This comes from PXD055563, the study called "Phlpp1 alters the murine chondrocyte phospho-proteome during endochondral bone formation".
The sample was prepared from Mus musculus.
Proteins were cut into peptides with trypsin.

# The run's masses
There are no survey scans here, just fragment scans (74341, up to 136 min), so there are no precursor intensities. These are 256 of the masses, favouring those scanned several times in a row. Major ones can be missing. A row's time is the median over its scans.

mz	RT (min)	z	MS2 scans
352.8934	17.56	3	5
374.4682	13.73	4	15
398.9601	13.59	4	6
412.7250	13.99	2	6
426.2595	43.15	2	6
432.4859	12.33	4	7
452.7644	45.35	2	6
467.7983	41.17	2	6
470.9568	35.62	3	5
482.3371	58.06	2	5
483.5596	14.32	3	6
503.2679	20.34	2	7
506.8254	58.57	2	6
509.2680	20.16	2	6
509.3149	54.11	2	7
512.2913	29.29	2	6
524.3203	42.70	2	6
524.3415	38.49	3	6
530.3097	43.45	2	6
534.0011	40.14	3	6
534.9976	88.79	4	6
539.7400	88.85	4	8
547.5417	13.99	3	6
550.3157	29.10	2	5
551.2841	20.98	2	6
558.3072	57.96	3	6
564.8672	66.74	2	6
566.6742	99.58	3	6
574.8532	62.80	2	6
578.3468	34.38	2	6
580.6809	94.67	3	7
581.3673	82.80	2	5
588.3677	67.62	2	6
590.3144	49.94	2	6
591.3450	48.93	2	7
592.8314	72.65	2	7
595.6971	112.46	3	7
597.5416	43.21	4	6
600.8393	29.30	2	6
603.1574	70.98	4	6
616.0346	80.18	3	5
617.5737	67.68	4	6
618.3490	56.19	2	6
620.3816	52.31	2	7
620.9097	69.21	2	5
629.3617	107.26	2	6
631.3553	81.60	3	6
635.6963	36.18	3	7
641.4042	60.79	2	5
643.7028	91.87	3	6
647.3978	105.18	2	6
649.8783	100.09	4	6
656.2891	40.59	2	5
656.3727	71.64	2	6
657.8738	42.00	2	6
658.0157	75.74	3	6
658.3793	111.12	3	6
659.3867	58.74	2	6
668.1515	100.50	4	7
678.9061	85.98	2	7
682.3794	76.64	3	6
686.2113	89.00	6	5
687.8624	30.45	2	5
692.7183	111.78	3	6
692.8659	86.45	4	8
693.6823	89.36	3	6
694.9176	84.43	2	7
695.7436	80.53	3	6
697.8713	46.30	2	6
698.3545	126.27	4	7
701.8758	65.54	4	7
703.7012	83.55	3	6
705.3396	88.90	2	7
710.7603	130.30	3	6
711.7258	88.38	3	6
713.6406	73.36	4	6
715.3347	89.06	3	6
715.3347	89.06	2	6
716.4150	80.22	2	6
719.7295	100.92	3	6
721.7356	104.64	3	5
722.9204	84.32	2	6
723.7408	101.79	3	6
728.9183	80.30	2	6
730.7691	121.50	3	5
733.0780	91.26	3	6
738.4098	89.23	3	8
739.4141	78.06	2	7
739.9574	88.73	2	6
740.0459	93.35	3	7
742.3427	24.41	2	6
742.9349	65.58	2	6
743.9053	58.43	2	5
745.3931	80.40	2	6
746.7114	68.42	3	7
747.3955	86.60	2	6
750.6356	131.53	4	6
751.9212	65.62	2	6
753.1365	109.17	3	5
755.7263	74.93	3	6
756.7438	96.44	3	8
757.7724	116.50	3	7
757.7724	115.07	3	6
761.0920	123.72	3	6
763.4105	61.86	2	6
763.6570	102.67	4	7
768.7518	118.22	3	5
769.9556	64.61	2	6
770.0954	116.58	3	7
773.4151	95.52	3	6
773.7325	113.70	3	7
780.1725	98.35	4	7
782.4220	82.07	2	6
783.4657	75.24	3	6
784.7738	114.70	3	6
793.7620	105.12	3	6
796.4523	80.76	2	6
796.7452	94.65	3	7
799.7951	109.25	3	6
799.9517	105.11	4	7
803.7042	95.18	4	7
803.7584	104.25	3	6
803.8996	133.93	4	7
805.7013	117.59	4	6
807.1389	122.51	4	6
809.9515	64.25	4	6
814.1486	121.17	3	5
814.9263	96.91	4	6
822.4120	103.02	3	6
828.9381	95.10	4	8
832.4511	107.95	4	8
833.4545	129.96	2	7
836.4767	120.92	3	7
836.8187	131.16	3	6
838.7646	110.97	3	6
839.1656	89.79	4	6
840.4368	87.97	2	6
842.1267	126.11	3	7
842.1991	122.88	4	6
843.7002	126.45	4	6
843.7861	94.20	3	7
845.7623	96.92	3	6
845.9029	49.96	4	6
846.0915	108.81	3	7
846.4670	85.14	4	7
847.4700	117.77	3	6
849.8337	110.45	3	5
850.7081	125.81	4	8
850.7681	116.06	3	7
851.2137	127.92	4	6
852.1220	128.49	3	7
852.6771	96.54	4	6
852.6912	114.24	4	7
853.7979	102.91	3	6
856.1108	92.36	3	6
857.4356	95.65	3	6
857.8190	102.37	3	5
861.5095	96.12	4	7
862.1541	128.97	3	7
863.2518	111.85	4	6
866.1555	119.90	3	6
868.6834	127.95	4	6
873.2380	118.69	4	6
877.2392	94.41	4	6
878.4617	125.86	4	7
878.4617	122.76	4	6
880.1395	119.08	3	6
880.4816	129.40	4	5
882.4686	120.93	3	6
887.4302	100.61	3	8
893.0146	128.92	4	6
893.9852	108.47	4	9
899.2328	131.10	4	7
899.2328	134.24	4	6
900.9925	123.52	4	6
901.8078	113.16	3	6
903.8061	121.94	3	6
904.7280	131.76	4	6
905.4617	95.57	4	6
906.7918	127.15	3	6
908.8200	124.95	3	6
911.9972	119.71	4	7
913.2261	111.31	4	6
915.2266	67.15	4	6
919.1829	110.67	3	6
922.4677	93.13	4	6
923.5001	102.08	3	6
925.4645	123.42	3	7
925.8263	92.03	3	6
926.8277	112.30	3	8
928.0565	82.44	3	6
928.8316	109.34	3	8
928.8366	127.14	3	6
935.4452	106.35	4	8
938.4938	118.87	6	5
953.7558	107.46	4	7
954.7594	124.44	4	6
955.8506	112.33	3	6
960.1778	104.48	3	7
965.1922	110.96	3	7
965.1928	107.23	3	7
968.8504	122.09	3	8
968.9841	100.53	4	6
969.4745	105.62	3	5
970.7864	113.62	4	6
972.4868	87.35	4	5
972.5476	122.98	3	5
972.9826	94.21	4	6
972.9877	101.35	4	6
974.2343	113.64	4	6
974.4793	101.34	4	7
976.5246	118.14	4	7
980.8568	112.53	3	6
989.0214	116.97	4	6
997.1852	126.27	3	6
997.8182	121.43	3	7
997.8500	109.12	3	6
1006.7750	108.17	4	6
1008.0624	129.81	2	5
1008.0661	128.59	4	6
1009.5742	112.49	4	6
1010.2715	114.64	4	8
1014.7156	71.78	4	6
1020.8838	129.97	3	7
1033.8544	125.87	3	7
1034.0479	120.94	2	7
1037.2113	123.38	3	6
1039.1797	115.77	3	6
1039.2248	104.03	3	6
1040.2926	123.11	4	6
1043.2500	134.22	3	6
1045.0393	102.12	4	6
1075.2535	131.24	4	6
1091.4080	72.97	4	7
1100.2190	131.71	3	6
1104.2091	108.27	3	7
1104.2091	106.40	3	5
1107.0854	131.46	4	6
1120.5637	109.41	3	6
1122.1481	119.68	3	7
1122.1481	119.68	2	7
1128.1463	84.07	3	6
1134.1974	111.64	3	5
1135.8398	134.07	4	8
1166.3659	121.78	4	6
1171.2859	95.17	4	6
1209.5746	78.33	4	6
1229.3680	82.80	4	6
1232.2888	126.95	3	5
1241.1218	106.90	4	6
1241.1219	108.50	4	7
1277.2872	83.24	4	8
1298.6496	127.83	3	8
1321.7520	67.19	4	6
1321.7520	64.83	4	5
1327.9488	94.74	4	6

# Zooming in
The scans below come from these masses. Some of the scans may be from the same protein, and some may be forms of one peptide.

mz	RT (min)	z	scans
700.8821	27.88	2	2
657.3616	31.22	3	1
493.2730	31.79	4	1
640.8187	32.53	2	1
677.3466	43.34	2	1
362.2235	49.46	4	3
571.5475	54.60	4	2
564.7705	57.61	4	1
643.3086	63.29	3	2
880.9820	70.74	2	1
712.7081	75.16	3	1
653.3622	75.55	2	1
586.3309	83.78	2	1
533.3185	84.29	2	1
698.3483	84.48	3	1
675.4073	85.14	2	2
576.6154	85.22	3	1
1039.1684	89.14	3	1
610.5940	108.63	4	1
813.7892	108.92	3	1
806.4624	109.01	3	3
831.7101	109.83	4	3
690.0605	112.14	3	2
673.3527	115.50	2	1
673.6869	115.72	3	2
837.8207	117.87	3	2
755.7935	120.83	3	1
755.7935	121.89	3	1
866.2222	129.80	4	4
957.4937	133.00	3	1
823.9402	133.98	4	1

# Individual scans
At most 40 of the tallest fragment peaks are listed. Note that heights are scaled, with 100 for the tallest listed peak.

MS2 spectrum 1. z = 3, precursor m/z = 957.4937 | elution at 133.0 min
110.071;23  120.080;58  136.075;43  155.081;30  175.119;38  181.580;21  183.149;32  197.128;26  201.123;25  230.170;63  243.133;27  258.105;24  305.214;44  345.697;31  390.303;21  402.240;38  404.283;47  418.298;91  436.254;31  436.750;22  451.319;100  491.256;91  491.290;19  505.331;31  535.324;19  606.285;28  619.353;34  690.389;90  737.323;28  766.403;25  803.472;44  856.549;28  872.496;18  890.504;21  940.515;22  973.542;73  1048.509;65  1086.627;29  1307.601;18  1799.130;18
Peak assignments:
  175.119 y1
  491.256 y5
  606.285 y6
  737.323 y7
  1048.509 y10
  491.290 b1
  619.353 b2
  690.389 b3
  803.472 b4
  890.504 b5
  872.496 b5-H2O
  973.542 b6-H2O
  1086.627 b7-H2O
  201.123 internal LS
  243.133 internal LE
  120.080 imm F
  305.214 tag ion
Best candidate: (tmtpro)-WQALSTLLEAFGNSPTIMN(deam)GSATR (high, 90%)
Source protein: Unconventional myosin-XVIIIa (Myo18a, Q9JMH9)

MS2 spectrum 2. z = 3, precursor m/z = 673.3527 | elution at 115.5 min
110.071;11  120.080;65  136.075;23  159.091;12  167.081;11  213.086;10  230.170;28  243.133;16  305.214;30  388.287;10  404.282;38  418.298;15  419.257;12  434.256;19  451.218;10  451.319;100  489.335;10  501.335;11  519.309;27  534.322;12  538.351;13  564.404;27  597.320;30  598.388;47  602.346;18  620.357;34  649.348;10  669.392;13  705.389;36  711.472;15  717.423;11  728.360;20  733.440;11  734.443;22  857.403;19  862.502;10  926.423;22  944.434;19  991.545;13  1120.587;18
Peak assignments:
  451.319 y1
  598.388 y2
  711.472 y3
  434.256 b1
  597.320 b2
  728.360 b3
  857.403 b4
  944.434 b5
  926.423 b5-H2O
  120.080 imm F
  136.075 imm Y
  305.214 tag ion
Best candidate: (tmtpro)-EYMESFESIFK(tmtpro) (very high, 99%)
Source protein: Pre-mRNA-splicing factor CWC22 homolog (Cwc22, Q8C5N3)

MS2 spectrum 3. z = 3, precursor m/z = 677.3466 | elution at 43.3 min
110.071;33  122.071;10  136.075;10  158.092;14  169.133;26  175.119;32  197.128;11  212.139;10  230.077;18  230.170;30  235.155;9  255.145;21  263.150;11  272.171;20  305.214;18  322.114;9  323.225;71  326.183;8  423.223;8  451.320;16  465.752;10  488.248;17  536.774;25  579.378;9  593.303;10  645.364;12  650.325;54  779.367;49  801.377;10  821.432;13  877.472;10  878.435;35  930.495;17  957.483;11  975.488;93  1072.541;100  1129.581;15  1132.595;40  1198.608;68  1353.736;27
Peak assignments:
  175.119 y1
  272.171 y2
  593.303 y5
  650.325 y6
  779.367 y7
  878.435 y8
  975.488 y9
  488.248 y9++
  1072.541 y10
  536.774 y10++
  821.432 b5
  158.092 y1-NH3
  255.145 y2-NH3
  326.183 y3-NH3
  957.483 y9-H2O
  169.133 internal PV-CO
  197.128 internal PV
  423.223 internal PPVE
  110.071 imm H
  136.075 imm Y
  305.214 tag ion
Best candidate: (tmtpro)-NDISSHPPVEGSYAPR (very high, 99%)
Source protein: Staphylococcal nuclease domain-containing protein 1 (Snd1, Q78PY7)

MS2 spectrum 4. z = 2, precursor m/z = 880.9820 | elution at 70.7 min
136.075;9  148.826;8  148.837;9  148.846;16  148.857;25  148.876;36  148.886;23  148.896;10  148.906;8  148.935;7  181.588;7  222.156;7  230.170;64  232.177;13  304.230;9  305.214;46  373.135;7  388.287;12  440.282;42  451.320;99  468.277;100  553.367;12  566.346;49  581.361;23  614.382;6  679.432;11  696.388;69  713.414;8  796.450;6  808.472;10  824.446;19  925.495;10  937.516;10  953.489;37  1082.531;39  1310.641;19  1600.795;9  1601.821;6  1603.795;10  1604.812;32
Peak assignments:
  451.320 y1
  566.346 y2
  679.432 y3
  808.472 y4
  937.516 y5
  468.277 b1
  581.361 b2
  696.388 b3
  824.446 b4
  953.489 b5
  1082.531 b6
  1310.641 b8
  440.282 a1
  553.367 a2
  796.450 a4
  925.495 a5
  373.135 internal DQE
  136.075 imm Y
  305.214 tag ion
Best candidate: (tmtpro)-YIDQEELN(deam)K(tmtpro) (very high, 99%)
Source protein: Heat shock protein HSP 90-beta (Hsp90ab1, P11499) (or a close relative)

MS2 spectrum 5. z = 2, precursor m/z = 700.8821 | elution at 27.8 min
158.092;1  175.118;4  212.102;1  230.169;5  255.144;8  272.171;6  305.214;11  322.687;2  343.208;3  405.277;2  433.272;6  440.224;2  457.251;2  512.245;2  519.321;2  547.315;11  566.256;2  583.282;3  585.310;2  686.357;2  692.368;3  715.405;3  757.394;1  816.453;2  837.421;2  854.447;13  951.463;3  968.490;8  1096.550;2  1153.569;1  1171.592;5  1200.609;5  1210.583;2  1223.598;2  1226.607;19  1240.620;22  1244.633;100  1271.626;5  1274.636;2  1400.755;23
Peak assignments:
  175.118 y1
  272.171 y2
  343.208 y3
  457.251 y4
  585.310 y5
  686.357 y6
  757.394 y7
  854.447 y8
  968.490 y9
  433.272 b1
  547.315 b2
  715.405 b4
  816.453 b5
  158.092 y1-NH3
  255.144 y2-NH3
  440.224 y4-NH3
  837.421 y8-NH3
  951.463 y9-NH3
  405.277 a1
  519.321 a2
  692.368 parent-NH3++
  1400.755 parent
  512.245 internal PATQN
  583.282 internal PATQNA
  305.214 tag ion
Best candidate: (tmtpro)-QNPATQNAPR (very high, 99%)
Source protein: Unconventional myosin-XVIIIa (Myo18a, Q9JMH9)

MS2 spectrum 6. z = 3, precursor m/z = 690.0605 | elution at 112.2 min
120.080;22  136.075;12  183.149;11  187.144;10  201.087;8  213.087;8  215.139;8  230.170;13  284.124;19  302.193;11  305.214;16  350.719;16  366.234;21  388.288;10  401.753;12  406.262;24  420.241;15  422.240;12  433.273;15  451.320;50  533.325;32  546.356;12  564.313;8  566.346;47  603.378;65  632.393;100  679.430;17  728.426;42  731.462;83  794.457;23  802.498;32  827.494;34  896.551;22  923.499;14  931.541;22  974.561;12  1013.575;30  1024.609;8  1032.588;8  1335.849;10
Peak assignments:
  451.320 y1
  566.346 y2
  679.430 y3
  794.457 y4
  923.499 y5
  420.241 b1
  533.325 b2
  632.393 b3
  731.462 b4
  802.498 b5
  931.541 b6
  1032.588 b7
  187.144 internal TL-CO
  201.087 internal AE
  215.139 internal TL
  305.214 tag ion
Best candidate: (tmtpro)-DIVVAETLEDLDK(tmtpro) (very high, 99%)
Source protein: Reticulocalbin-3 (Rcn3, Q8BH97)

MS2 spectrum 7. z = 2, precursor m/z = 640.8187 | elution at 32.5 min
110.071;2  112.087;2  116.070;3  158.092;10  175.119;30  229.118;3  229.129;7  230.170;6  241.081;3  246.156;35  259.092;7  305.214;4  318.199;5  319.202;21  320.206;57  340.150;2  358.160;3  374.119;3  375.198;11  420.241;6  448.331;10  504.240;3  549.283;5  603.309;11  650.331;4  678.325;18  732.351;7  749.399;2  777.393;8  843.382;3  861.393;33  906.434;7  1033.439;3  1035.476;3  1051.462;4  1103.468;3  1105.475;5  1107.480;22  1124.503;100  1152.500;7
Peak assignments:
  175.119 y1
  246.156 y2
  375.198 y3
  504.240 y4
  603.309 y5
  732.351 y6
  861.393 y7
  420.241 b1
  549.283 b2
  678.325 b3
  777.393 b4
  906.434 b5
  1035.476 b6
  158.092 y1-NH3
  229.129 y2-NH3
  843.382 y7-H2O
  650.331 a3
  749.399 a4
  229.118 internal EV
  241.081 internal EE-H2O
  259.092 internal EE
  340.150 internal EEV-H2O
  358.160 internal EEV
  112.087 imm R-NH3
  305.214 tag ion
Best candidate: (tmtpro)-DEEVEEAR (very high, 99%)
Source protein: Unconventional myosin-XVIIIa (Myo18a, Q9JMH9)

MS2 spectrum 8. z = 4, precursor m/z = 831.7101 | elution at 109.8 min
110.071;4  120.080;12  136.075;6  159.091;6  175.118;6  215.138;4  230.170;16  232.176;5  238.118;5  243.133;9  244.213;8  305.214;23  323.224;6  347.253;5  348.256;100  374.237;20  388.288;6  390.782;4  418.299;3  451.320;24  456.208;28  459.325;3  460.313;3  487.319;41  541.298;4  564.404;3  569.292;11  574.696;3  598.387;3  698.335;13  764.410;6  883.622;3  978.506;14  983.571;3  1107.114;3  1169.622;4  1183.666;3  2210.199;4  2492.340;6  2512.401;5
Peak assignments:
  451.320 y1
  883.622 y2
  574.696 y6+++
  983.571 y8++
  1183.666 y12++
  456.208 b1
  569.292 b2
  698.335 b3
  541.298 a2
  120.080 imm F
  136.075 imm Y
  305.214 tag ion
Best candidate: (tmtpro)-C(triox)LELFSELAEDK(tmtpro)ENYK(tmtpro)K(tmtpro) (high, 90%)
Source protein: Heat shock protein HSP 90-beta (Hsp90ab1, P11499)

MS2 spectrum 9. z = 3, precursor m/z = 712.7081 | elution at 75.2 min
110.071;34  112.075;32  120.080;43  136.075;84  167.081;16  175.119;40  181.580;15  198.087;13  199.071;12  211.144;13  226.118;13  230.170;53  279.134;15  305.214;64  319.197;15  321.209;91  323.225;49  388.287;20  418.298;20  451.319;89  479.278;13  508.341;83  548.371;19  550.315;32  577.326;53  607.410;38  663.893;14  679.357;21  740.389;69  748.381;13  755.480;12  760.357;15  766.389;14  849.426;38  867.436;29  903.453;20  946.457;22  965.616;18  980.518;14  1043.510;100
Peak assignments:
  175.119 y1
  760.357 y6
  946.457 y8
  1043.510 y9
  479.278 b2
  550.315 b3
  679.357 b4
  766.389 b5
  867.436 b6
  980.518 b7
  748.381 b5-H2O
  849.426 b6-H2O
  305.214 tag ion
Best candidate: (tmtpro)-SSAESTLLPSVAEQQER (very high, 99%)
Source protein: Transcription termination factor 3, mitochondrial (Mterf3, Q8R3J4)

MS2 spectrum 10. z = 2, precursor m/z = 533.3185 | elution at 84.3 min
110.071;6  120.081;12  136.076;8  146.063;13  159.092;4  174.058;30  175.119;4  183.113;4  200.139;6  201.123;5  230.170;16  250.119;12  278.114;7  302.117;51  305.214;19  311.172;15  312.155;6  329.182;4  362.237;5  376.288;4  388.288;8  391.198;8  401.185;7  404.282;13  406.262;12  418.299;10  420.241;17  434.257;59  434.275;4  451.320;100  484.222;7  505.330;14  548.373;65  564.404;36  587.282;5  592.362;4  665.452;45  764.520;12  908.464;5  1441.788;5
Peak assignments:
  451.320 y1
  564.404 y2
  665.452 y3
  764.520 y4
  174.058 b1
  302.117 b3
  401.185 b4
  484.222 b5-H2O
  146.063 a1
  183.113 internal VT-H2O
  201.123 internal VT
  329.182 internal GAVT
  305.214 tag ion
Best candidate: (ac)-MGAVTIK(tmtpro) (low, 40%); (ac)-MGVATIK(tmtpro) (very low, 15%); anything else (low, 45%)

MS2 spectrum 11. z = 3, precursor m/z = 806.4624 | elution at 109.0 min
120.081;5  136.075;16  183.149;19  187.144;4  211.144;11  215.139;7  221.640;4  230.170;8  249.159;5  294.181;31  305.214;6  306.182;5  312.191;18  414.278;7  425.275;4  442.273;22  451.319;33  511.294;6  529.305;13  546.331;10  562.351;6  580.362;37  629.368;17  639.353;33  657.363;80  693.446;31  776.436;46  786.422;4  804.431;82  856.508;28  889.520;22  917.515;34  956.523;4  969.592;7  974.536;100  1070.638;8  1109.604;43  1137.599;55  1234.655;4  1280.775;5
Peak assignments:
  451.319 y1
  580.362 y2
  693.446 y3
  856.508 y4
  969.592 y5
  1070.638 y6
  1280.775 y8
  442.273 b1
  221.640 b1++
  529.305 b2
  657.363 b3
  804.431 b4
  917.515 b5
  974.536 b6
  1137.599 b7
  1234.655 b8
  562.351 y2-H2O
  511.294 b2-H2O
  639.353 b3-H2O
  786.422 b4-H2O
  956.523 b6-H2O
  414.278 a1
  629.368 a3
  776.436 a4
  889.520 a5
  1109.604 a7
  183.149 internal PI-CO
  187.144 internal IT-CO
  211.144 internal PI
  215.139 internal IT
  294.181 internal PIT-H2O
  312.191 internal PIT
  425.275 internal PITL
  120.081 imm F
  136.075 imm Y
  305.214 tag ion
Best candidate: (tmtpro)-HSQFIGYPITLYLEK(tmtpro) (very high, 99%)
Source protein: Heat shock protein HSP 90-beta (Hsp90ab1, P11499)

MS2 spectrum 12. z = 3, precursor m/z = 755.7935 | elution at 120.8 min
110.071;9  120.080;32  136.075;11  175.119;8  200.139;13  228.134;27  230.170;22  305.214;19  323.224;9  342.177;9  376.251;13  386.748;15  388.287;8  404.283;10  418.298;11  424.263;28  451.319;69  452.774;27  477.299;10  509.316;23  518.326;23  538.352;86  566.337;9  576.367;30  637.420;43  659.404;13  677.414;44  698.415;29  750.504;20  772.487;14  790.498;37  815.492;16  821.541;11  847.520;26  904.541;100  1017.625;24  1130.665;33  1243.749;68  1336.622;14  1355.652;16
Peak assignments:
  451.319 y1
  538.352 y2
  637.420 y3
  750.504 y4
  821.541 y5
  376.251 b1
  477.299 b2
  576.367 b3
  677.414 b4
  790.498 b5
  847.520 b6
  904.541 b7
  1017.625 b8
  659.404 b4-H2O
  772.487 b5-H2O
  200.139 internal IN-CO
  228.134 internal IN
  342.177 internal GGIN
  305.214 tag ion
Best candidate: (tmtpro)-ATVTIGGINIAEALVSK(tmtpro) (very high, 99%)
Source protein: Staphylococcal nuclease domain-containing protein 1 (Snd1, Q78PY7)

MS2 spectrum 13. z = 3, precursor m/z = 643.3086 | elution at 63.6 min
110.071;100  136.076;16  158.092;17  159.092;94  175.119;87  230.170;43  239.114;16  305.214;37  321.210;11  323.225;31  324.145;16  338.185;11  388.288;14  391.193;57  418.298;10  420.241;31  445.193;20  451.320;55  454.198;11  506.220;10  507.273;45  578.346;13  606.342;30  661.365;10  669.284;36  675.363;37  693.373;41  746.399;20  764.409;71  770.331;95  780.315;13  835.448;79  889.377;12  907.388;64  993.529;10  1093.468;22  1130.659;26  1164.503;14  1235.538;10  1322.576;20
Peak assignments:
  175.119 y1
  391.193 y3
  506.220 y4
  669.284 y5
  770.331 y6
  907.388 y7
  454.198 y7++
  1093.468 y8
  1164.503 y9
  1235.538 y10
  1322.576 y11
  420.241 b1
  507.273 b2
  606.342 b3
  693.373 b4
  764.409 b5
  835.448 b6
  158.092 y1-NH3
  889.377 y7-H2O
  445.193 y7-H2O++
  675.363 b4-H2O
  746.399 b5-H2O
  578.346 a3
  239.114 internal HT
  324.145 internal WH
  110.071 imm H
  136.076 imm Y
  159.092 imm W
  305.214 tag ion
Best candidate: (tmtpro)-DSVSAAWHTYDTDR (very high, 99%)
Source protein: Reticulocalbin-3 (Rcn3, Q8BH97)

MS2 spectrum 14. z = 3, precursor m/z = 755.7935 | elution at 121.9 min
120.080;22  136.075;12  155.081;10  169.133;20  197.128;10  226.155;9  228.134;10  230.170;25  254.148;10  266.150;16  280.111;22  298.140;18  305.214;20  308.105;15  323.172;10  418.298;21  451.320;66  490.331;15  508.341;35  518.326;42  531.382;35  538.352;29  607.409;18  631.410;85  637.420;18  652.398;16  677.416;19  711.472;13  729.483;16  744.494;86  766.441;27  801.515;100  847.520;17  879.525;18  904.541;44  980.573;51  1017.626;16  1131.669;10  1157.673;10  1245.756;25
Same precursor as scan 12. Recurring here: scan 12's b4, b6, b7, b8, y1, y2 and y3.
Peak assignments:
  451.320 y1
  538.352 y2
  637.420 y3
  677.416 b4
  847.520 b6
  904.541 b7
  1017.626 b8
  1131.669 b9
  228.134 internal IGG
  305.214 tag ion
Best candidate: (tmtpro)-ATVTIGGINIAEALVSK(tmtpro) (very high, 99%)
Source protein: Staphylococcal nuclease domain-containing protein 1 (Snd1, Q78PY7)

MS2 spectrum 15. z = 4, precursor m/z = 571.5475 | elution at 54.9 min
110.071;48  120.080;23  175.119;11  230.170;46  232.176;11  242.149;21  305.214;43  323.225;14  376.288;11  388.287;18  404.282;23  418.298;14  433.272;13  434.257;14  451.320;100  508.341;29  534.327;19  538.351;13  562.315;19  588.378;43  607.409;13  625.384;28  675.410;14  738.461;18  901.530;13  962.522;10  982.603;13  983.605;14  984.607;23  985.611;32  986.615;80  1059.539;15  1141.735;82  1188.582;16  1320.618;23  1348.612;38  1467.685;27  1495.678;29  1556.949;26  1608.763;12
Peak assignments: none
Best candidate: unknown

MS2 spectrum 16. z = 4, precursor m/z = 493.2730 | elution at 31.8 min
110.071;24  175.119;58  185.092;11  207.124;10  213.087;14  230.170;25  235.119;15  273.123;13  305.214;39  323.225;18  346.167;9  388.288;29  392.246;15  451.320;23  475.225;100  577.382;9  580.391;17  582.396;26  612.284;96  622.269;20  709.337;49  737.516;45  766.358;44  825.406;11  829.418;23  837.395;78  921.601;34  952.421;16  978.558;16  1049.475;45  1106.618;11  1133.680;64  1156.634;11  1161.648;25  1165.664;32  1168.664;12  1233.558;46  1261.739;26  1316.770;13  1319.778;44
Peak assignments:
  175.119 y1
  475.225 y4
  612.284 y5
  709.337 y6
  766.358 y7
  837.395 y8
  952.421 y9
  1049.475 y10
  1233.558 y12
  737.516 b1
  921.601 b3
  1133.680 b5
  1261.739 b7
  346.167 y6-H2O++
  185.092 internal PS
  207.124 internal PH-CO
  213.087 internal PD
  235.119 internal PH
  110.071 imm H
  305.214 tag ion
Best candidate: (tmtpro)-K(tmtpro)PSPDAGPHGQDR (very high, 99%)
Source protein: Reticulocalbin-3 (Rcn3, Q8BH97)

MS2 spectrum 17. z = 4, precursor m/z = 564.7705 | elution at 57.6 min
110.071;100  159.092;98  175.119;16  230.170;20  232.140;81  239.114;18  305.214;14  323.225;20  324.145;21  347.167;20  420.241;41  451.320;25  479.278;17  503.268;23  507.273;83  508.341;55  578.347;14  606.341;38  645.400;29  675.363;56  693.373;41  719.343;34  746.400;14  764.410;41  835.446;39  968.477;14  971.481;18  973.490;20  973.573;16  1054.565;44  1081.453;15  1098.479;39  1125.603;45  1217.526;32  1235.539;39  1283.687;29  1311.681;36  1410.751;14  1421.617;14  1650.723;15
Relative to scan 13, the neutral mass is about 328.15 Da heavier. Recurring here: scan 13's b1, b2, b3, b4, b5, b6 and y1. Moved by the same mass: that scan's y3 to 719.343 (y6 here), y6 to 1098.479 (y9 here), y7 to 1235.539 (y10 here), y8 to 1421.617 (y11 here), y11 to 1650.723 (y14 here).
Peak assignments:
  175.119 y1
  232.140 y2
  347.167 y3
  503.268 y4
  719.343 y6
  1098.479 y9
  1235.539 y10
  1421.617 y11
  1650.723 y14
  420.241 b1
  507.273 b2
  606.341 b3
  693.373 b4
  764.410 b5
  835.446 b6
  1081.453 y9-NH3
  1217.526 y10-H2O
  675.363 b4-H2O
  746.400 b5-H2O
  479.278 a2
  578.347 a3
  239.114 internal HT
  324.145 internal WH
  110.071 imm H
  159.092 imm W
  305.214 tag ion
Best candidate: (tmtpro)-DSVSAAWHTYDTDRDGR (very high, 99%)
Source protein: Reticulocalbin-3 (Rcn3, Q8BH97)

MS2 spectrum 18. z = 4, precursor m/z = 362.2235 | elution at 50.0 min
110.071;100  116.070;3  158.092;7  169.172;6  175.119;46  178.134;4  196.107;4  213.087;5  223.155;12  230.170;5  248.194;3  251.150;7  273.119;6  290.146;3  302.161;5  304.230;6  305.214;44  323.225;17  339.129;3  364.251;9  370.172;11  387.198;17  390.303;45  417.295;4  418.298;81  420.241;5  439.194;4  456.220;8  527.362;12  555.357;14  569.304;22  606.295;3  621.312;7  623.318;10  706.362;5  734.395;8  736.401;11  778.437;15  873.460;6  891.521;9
Peak assignments: none
Best candidate: no confident match

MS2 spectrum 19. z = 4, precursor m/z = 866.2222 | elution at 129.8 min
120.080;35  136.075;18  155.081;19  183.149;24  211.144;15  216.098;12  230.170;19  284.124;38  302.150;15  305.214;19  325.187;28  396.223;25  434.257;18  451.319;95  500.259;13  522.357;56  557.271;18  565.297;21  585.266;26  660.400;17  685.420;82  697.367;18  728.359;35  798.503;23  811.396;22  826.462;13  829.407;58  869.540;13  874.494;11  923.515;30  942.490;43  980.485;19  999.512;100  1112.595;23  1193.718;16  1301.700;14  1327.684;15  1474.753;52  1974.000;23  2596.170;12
Peak assignments:
  451.319 y1
  522.357 y2
  685.420 y3
  798.503 y4
  869.540 y5
  1193.718 y8
  434.257 b1
  565.297 b2
  728.359 b3
  829.407 b4
  942.490 b5
  999.512 b6
  1112.595 b7
  1327.684 b9
  1474.753 b10
  811.396 b4-H2O
  155.081 internal PG
  183.149 internal PI-CO
  211.144 internal PI
  216.098 internal TN
  284.124 internal PGE
  302.150 internal PGF
  325.187 internal PLN
  396.223 internal PLNA
  585.266 internal PGEPGF
  120.080 imm F
  136.075 imm Y
  305.214 tag ion
Best candidate: (tmtpro)-EMYTLGITNFPIPGEPGFPLNAIYAK(tmtpro) (very high, 99%)
Source protein: Actin-related protein 2/3 complex subunit 3 (Arpc3, Q9JM76)

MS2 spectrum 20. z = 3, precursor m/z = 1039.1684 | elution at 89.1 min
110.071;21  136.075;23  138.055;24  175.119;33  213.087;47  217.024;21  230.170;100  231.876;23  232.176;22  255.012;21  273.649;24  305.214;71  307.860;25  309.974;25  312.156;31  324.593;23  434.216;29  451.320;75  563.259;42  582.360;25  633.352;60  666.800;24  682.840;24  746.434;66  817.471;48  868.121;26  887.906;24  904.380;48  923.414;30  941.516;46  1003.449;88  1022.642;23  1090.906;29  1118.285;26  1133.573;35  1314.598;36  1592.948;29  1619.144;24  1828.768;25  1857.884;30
Peak assignments:
  175.119 y1
  434.216 y4
  563.259 y5
  904.380 y8
  1003.449 y9
  1314.598 y12
  633.352 b3
  746.434 b4
  817.471 b5
  1133.573 b9
  312.156 internal PDV
  305.214 tag ion
Best candidate: (tmtpro)-AEQLASGGDLNPDVEPVDVPEDEMAGR picked at isotope +1 (high, 90%)
Source protein: Piezo-type mechanosensitive ion channel component 1 (Piezo1, E2JF22)

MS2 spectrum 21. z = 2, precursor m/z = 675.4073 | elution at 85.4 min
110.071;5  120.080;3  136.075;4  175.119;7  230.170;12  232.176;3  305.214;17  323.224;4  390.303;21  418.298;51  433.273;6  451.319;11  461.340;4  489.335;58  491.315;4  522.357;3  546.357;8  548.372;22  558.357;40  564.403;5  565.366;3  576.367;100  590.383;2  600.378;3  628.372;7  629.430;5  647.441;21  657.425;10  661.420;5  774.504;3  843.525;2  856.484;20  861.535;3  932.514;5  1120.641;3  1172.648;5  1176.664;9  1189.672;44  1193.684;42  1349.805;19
Peak assignments:
  175.119 y1
  661.420 b3
  861.535 b5
  843.525 b5-H2O
  1349.805 parent
  305.214 tag ion
Best candidate: VEK(tmtpro)VTISNR (low, 60%); (tmtpro)-ISGISVTVNR (very low, 10%); anything else (very low, 30%)
Source protein: Heat shock protein HSP 90-beta (Hsp90ab1, P11499), if the peptide is right

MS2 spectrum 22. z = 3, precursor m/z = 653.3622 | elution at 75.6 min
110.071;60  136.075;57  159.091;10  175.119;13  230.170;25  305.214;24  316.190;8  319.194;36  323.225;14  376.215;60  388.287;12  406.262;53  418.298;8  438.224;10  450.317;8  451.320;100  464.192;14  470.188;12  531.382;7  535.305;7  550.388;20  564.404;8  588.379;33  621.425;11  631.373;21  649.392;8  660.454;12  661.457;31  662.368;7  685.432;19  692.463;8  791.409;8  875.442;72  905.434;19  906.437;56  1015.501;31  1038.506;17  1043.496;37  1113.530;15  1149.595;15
Peak assignments:
  451.320 y1
  550.388 y2
  621.425 y3
  692.463 y4
  406.262 b1
  631.373 b3
  875.442 b5
  1038.506 b6
  470.188 internal PQED
  136.075 imm Y
  305.214 tag ion
Best candidate: (tmtpro)-TPQEDYVEAAVK(tmtpro) (very high, 99%)
Source protein: Pre-mRNA-splicing factor ATP-dependent RNA helicase PRP16 (Dhx38, Q80X98)

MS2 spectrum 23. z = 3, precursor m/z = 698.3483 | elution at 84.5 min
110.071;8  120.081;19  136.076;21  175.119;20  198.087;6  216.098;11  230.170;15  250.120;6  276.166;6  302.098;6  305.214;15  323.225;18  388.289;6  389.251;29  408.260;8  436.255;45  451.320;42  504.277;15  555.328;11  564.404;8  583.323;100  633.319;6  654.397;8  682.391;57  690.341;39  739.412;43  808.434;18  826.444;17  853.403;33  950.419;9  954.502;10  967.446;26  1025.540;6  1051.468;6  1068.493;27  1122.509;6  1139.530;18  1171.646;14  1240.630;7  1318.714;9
Peak assignments:
  175.119 y1
  276.166 y2
  389.251 y3
  504.277 y4
  633.319 y5
  690.341 y6
  853.403 y7
  967.446 y8
  1068.493 y9
  1139.530 y10
  436.255 b1
  583.323 b2
  682.391 b3
  739.412 b4
  826.444 b5
  954.502 b6
  1025.540 b7
  1240.630 b9
  950.419 y8-NH3
  1051.468 y9-NH3
  1122.509 y10-NH3
  808.434 b5-H2O
  408.260 a1
  555.328 a2
  654.397 a3
  198.087 internal SQ-H2O
  216.098 internal SQ
  302.098 internal GED
  120.081 imm F
  136.076 imm Y
  305.214 tag ion
Best candidate: (tmtpro)-MFVGSQATNYGEDLTR (very high, 99%)
Source protein: Reticulocalbin-3 (Rcn3, Q8BH97)

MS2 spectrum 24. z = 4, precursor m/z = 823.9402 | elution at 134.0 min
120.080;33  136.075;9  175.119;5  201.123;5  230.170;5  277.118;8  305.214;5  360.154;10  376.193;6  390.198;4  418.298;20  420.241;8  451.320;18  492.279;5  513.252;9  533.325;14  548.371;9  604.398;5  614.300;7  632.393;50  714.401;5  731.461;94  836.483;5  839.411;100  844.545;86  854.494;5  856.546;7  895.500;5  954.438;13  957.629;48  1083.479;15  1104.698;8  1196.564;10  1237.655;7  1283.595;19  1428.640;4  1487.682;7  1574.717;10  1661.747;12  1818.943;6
Peak assignments:
  175.119 y1
  376.193 y3
  513.252 y4
  614.300 y5
  839.411 y7
  954.438 y8
  1083.479 y9
  1196.564 y10
  1283.595 y11
  1487.682 y13
  1574.717 y14
  1661.747 y15
  420.241 b1
  533.325 b2
  632.393 b3
  731.461 b4
  844.545 b5
  957.629 b6
  1104.698 b7
  604.398 a3
  201.123 internal LS
  277.118 internal FE
  120.080 imm F
  305.214 tag ion
Best candidate: (tmtpro)-DLVVLLFETALLSSGFSLEDPQTHSNR (very high, 99%)
Source protein: Heat shock protein HSP 90-beta (Hsp90ab1, P11499)

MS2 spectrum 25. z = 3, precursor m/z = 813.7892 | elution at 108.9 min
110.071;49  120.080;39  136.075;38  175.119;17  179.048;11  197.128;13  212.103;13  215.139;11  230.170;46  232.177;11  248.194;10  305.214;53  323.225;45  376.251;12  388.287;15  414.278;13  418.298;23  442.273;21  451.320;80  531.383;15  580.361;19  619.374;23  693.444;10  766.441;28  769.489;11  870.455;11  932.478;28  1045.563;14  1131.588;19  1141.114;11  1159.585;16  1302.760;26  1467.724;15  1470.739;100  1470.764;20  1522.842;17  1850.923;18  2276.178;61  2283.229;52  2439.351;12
Peak assignments: none
Best candidate: no reliable match

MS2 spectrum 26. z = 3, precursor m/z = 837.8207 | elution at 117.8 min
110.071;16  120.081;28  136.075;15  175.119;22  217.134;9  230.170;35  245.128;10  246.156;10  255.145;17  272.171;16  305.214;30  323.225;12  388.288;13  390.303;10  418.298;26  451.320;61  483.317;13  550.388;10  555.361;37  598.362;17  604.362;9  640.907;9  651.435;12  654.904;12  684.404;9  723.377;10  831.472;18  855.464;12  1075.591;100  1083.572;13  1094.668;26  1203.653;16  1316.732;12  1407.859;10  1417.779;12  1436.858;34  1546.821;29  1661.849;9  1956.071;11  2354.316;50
Peak assignments:
  175.119 y1
  272.171 y2
  555.361 y5
  684.404 y6
  831.472 y7
  1075.591 y9
  1203.653 y10
  1316.732 y11
  1417.779 y12
  1546.821 y13
  1661.849 y14
  418.298 b1
  483.317 b3++
  1094.668 b4
  598.362 b5++
  654.904 b6++
  1436.858 b7
  255.145 y2-NH3
  390.303 a1
  217.134 internal PF-CO
  245.128 internal PF
  120.081 imm F
  305.214 tag ion
Best candidate: (tmtpro)-LK(tmtpro)DETLQPFFEGLLPR (very high, 99%)
Source protein: Pre-mRNA-splicing factor CWC22 homolog (Cwc22, Q8C5N3)

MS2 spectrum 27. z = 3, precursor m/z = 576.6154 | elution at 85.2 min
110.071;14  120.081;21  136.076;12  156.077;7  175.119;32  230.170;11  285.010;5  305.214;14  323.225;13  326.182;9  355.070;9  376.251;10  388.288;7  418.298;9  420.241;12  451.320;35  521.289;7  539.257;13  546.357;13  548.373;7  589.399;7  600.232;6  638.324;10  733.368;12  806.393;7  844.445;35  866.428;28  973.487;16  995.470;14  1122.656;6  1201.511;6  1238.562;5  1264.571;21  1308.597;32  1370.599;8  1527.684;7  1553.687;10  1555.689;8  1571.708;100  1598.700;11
Peak assignments:
  175.119 y1
  844.445 y7
  995.470 y8
  1308.597 y11
  420.241 b1
  521.289 b2
  733.368 b4
  1238.562 b8
  326.182 y3-NH3
  120.081 imm F
  305.214 tag ion
Best candidate: (tmtpro)-DTPDEPWAFPAR with a sodium ion in place of a proton (+21.982 Da); the site is not settled (high, 90%)
Source protein: Staphylococcal nuclease domain-containing protein 1 (Snd1, Q78PY7)

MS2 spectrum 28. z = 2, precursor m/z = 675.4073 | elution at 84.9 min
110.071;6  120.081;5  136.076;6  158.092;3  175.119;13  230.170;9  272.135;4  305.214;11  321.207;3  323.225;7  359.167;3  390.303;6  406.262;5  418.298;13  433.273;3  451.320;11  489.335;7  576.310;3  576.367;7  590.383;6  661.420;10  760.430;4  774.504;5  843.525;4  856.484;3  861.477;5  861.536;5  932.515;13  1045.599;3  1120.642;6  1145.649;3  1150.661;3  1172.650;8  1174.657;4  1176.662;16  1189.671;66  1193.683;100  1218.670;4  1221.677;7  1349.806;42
Peak assignments:
  175.119 y1
  661.420 b3
  861.536 b5
  158.092 y1-NH3
  272.135 y2-NH3
  359.167 y3-NH3
  843.525 b5-H2O
  1349.806 parent
  305.214 tag ion
Best candidate: VEK(tmtpro)VTISNR (moderate, 75%); (tmtpro)-ISGISVTVNR (very low, 10%); anything else (very low, 15%)
Source protein: Heat shock protein HSP 90-beta (Hsp90ab1, P11499), if the peptide is right

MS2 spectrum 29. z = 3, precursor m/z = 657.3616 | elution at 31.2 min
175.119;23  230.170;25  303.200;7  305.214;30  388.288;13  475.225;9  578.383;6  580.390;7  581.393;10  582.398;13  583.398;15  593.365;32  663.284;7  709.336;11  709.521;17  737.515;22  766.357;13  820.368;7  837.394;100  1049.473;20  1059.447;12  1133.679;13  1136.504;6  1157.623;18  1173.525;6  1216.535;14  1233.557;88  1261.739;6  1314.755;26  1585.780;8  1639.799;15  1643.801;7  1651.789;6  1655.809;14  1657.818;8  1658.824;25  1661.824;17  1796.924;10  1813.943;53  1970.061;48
Same neutral mass as scan 16, in a different charge state. Recurring here: that scan's b7, y1, y4, y6, y7, y8, y10 and y12.
Peak assignments:
  175.119 y1
  475.225 y4
  709.336 y6
  766.357 y7
  837.394 y8
  1049.473 y10
  1136.504 y11
  1233.557 y12
  737.515 b1
  1133.679 b5
  1261.739 b7
  820.368 y8-NH3
  1216.535 y12-NH3
  709.521 a1
  1970.061 parent
  305.214 tag ion
Best candidate: (tmtpro)-K(tmtpro)PSPDAGPHGQDR (very high, 99%)
Source protein: Reticulocalbin-3 (Rcn3, Q8BH97)

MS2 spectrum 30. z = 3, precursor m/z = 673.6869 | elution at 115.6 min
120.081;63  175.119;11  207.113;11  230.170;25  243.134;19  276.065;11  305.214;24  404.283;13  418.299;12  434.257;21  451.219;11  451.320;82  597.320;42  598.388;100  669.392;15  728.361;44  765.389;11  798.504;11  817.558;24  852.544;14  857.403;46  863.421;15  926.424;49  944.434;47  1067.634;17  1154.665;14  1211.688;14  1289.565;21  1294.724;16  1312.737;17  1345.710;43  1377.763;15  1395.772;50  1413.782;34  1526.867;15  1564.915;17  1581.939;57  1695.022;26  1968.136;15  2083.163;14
Peak assignments:
  451.320 y1
  598.388 y2
  798.504 y4
  434.257 b1
  597.320 b2
  728.361 b3
  857.403 b4
  944.434 b5
  926.424 b5-H2O
  1289.565 b8-H2O
  120.081 imm F
  305.214 tag ion
Best candidate: (tmtpro)-EYMESFESIFK(tmtpro) picked at isotope +1 (very high, 99%)
Source protein: Pre-mRNA-splicing factor CWC22 homolog (Cwc22, Q8C5N3)

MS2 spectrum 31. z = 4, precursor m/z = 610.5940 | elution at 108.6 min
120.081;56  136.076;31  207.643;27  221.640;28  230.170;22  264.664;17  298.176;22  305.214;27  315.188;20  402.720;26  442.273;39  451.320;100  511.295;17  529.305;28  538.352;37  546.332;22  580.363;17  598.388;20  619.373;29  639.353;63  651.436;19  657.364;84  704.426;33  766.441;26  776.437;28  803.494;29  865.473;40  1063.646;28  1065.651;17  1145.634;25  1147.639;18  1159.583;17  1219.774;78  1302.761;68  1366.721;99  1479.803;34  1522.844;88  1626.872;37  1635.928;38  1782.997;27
Relative to scan 11, the neutral mass is about 21.98 Da heavier. The peaks in common include scan 11's b1, b1++, b2, b3 and y1. Moved by the same mass: that scan's y8 to 1302.761.
Peak assignments:
  451.320 y1
  1302.761 y8
  1522.844 y10
  1635.928 y11
  1782.997 y12
  442.273 b1
  221.640 b1++
  529.305 b2
  657.364 b3
  402.720 b4++
  511.295 b2-H2O
  639.353 b3-H2O
  120.081 imm F
  136.076 imm Y
  305.214 tag ion
Best candidate: (tmtpro)-HSQFIGYPITLYLEK(tmtpro) with a sodium ion in place of a proton (+21.982 Da); the site is not settled (high, 90%)
Source protein: Heat shock protein HSP 90-beta (Hsp90ab1, P11499)

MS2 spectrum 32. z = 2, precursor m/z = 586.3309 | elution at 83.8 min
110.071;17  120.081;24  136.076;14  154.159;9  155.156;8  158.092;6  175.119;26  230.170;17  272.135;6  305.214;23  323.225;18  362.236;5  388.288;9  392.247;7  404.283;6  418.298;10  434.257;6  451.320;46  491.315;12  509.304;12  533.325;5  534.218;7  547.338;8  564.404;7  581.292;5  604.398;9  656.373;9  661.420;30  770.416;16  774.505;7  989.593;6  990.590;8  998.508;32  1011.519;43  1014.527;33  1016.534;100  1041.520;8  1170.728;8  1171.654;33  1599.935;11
Peak assignments:
  175.119 y1
  362.236 b1
  509.304 b2
  656.373 b3
  770.416 b4
  158.092 y1-NH3
  272.135 y2-NH3
  1171.654 parent
  120.081 imm F
  305.214 tag ion
Best candidate: (tmtpro)-GFFNLNR (very high, 99%)
Source protein: Unconventional myosin-XVIIIa (Myo18a, Q9JMH9)

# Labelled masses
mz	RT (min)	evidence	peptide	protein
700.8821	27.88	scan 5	(tmtpro)-QNPATQNAPR	Myo18a
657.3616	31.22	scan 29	(tmtpro)-K(tmtpro)PSPDAGPHGQDR	Rcn3
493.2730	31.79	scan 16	(tmtpro)-K(tmtpro)PSPDAGPHGQDR	Rcn3
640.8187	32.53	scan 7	(tmtpro)-DEEVEEAR	Myo18a
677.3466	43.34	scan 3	(tmtpro)-NDISSHPPVEGSYAPR	Snd1
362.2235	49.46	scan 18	unknown	-
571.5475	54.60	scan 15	unknown	-
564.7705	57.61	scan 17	(tmtpro)-DSVSAAWHTYDTDRDGR	Rcn3
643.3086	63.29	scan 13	(tmtpro)-DSVSAAWHTYDTDR	Rcn3
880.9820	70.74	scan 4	(tmtpro)-YIDQEELN(deam)K(tmtpro)	Hsp90ab1 (or a close relative)
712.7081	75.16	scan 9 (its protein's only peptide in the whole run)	(tmtpro)-SSAESTLLPSVAEQQER	Mterf3 (rests on one peptide)
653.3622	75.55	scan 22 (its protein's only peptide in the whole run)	(tmtpro)-TPQEDYVEAAVK(tmtpro)	Dhx38 (rests on one peptide)
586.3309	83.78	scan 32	(tmtpro)-GFFNLNR	Myo18a
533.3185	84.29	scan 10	(ac)-MGAVTIK(tmtpro) (only a guess)	-
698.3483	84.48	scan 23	(tmtpro)-MFVGSQATNYGEDLTR	Rcn3
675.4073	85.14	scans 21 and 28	VEK(tmtpro)VTISNR (uncertain)	Hsp90ab1, if the peptide is right
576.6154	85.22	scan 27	(tmtpro)-DTPDEPWAFPAR with a sodium ion in place of a proton (+21.982 Da); the site is not settled	Snd1
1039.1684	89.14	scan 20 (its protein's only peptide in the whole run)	(tmtpro)-AEQLASGGDLNPDVEPVDVPEDEMAGR picked at isotope +1	Piezo1 (rests on one peptide)
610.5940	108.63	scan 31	(tmtpro)-HSQFIGYPITLYLEK(tmtpro) with a sodium ion in place of a proton (+21.982 Da) (unlocalised)	Hsp90ab1
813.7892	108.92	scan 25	unknown	-
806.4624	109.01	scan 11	(tmtpro)-HSQFIGYPITLYLEK(tmtpro)	Hsp90ab1
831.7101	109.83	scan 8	(tmtpro)-C(triox)LELFSELAEDK(tmtpro)ENYK(tmtpro)K(tmtpro)	Hsp90ab1
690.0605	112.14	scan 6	(tmtpro)-DIVVAETLEDLDK(tmtpro)	Rcn3
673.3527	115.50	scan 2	(tmtpro)-EYMESFESIFK(tmtpro)	Cwc22
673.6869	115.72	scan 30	(tmtpro)-EYMESFESIFK(tmtpro) picked at isotope +1	Cwc22
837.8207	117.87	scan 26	(tmtpro)-LK(tmtpro)DETLQPFFEGLLPR	Cwc22
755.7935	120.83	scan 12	(tmtpro)-ATVTIGGINIAEALVSK(tmtpro)	Snd1
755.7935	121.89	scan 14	(tmtpro)-ATVTIGGINIAEALVSK(tmtpro)	Snd1
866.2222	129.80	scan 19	(tmtpro)-EMYTLGITNFPIPGEPGFPLNAIYAK(tmtpro)	Arpc3
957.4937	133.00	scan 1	(tmtpro)-WQALSTLLEAFGNSPTIMN(deam)GSATR	Myo18a
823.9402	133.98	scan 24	(tmtpro)-DLVVLLFETALLSSGFSLEDPQTHSNR	Hsp90ab1

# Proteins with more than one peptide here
- Scans 1, 5, 7 and 32: 4 peptides of Unconventional myosin-XVIIIa (Myo18a, Q9JMH9). These scans cover residues 44-50, 532-555, 947-956 and 1590-1597 of its 2050 residues.
- Scans 2, 26 and 30: 2 peptides of Pre-mRNA-splicing factor CWC22 homolog (Cwc22, Q8C5N3). These scans cover residues 519-529 and 602-617 of its 908 residues.
- Scans 3, 12, 14 and 27: 3 peptides of Staphylococcal nuclease domain-containing protein 1 (Snd1, Q78PY7). These scans cover residues 72-83, 441-457 and 716-731 of its 910 residues.
- Scans 4, 8, 11, 24 and 31: 4 peptides of Heat shock protein HSP 90-beta (Hsp90ab1, P11499). These scans cover residues 205-219, 276-284, 412-428 and 653-679 of its 724 residues. 1 of the peptides could also come from a close relative. Scans 21 and 28 may belong here too.
- Scans 6, 13, 16, 17, 23 and 29: 5 peptides of Reticulocalbin-3 (Rcn3, Q8BH97). These scans cover residues 21-33, 116-132, 202-214 and 308-323 of its 328 residues.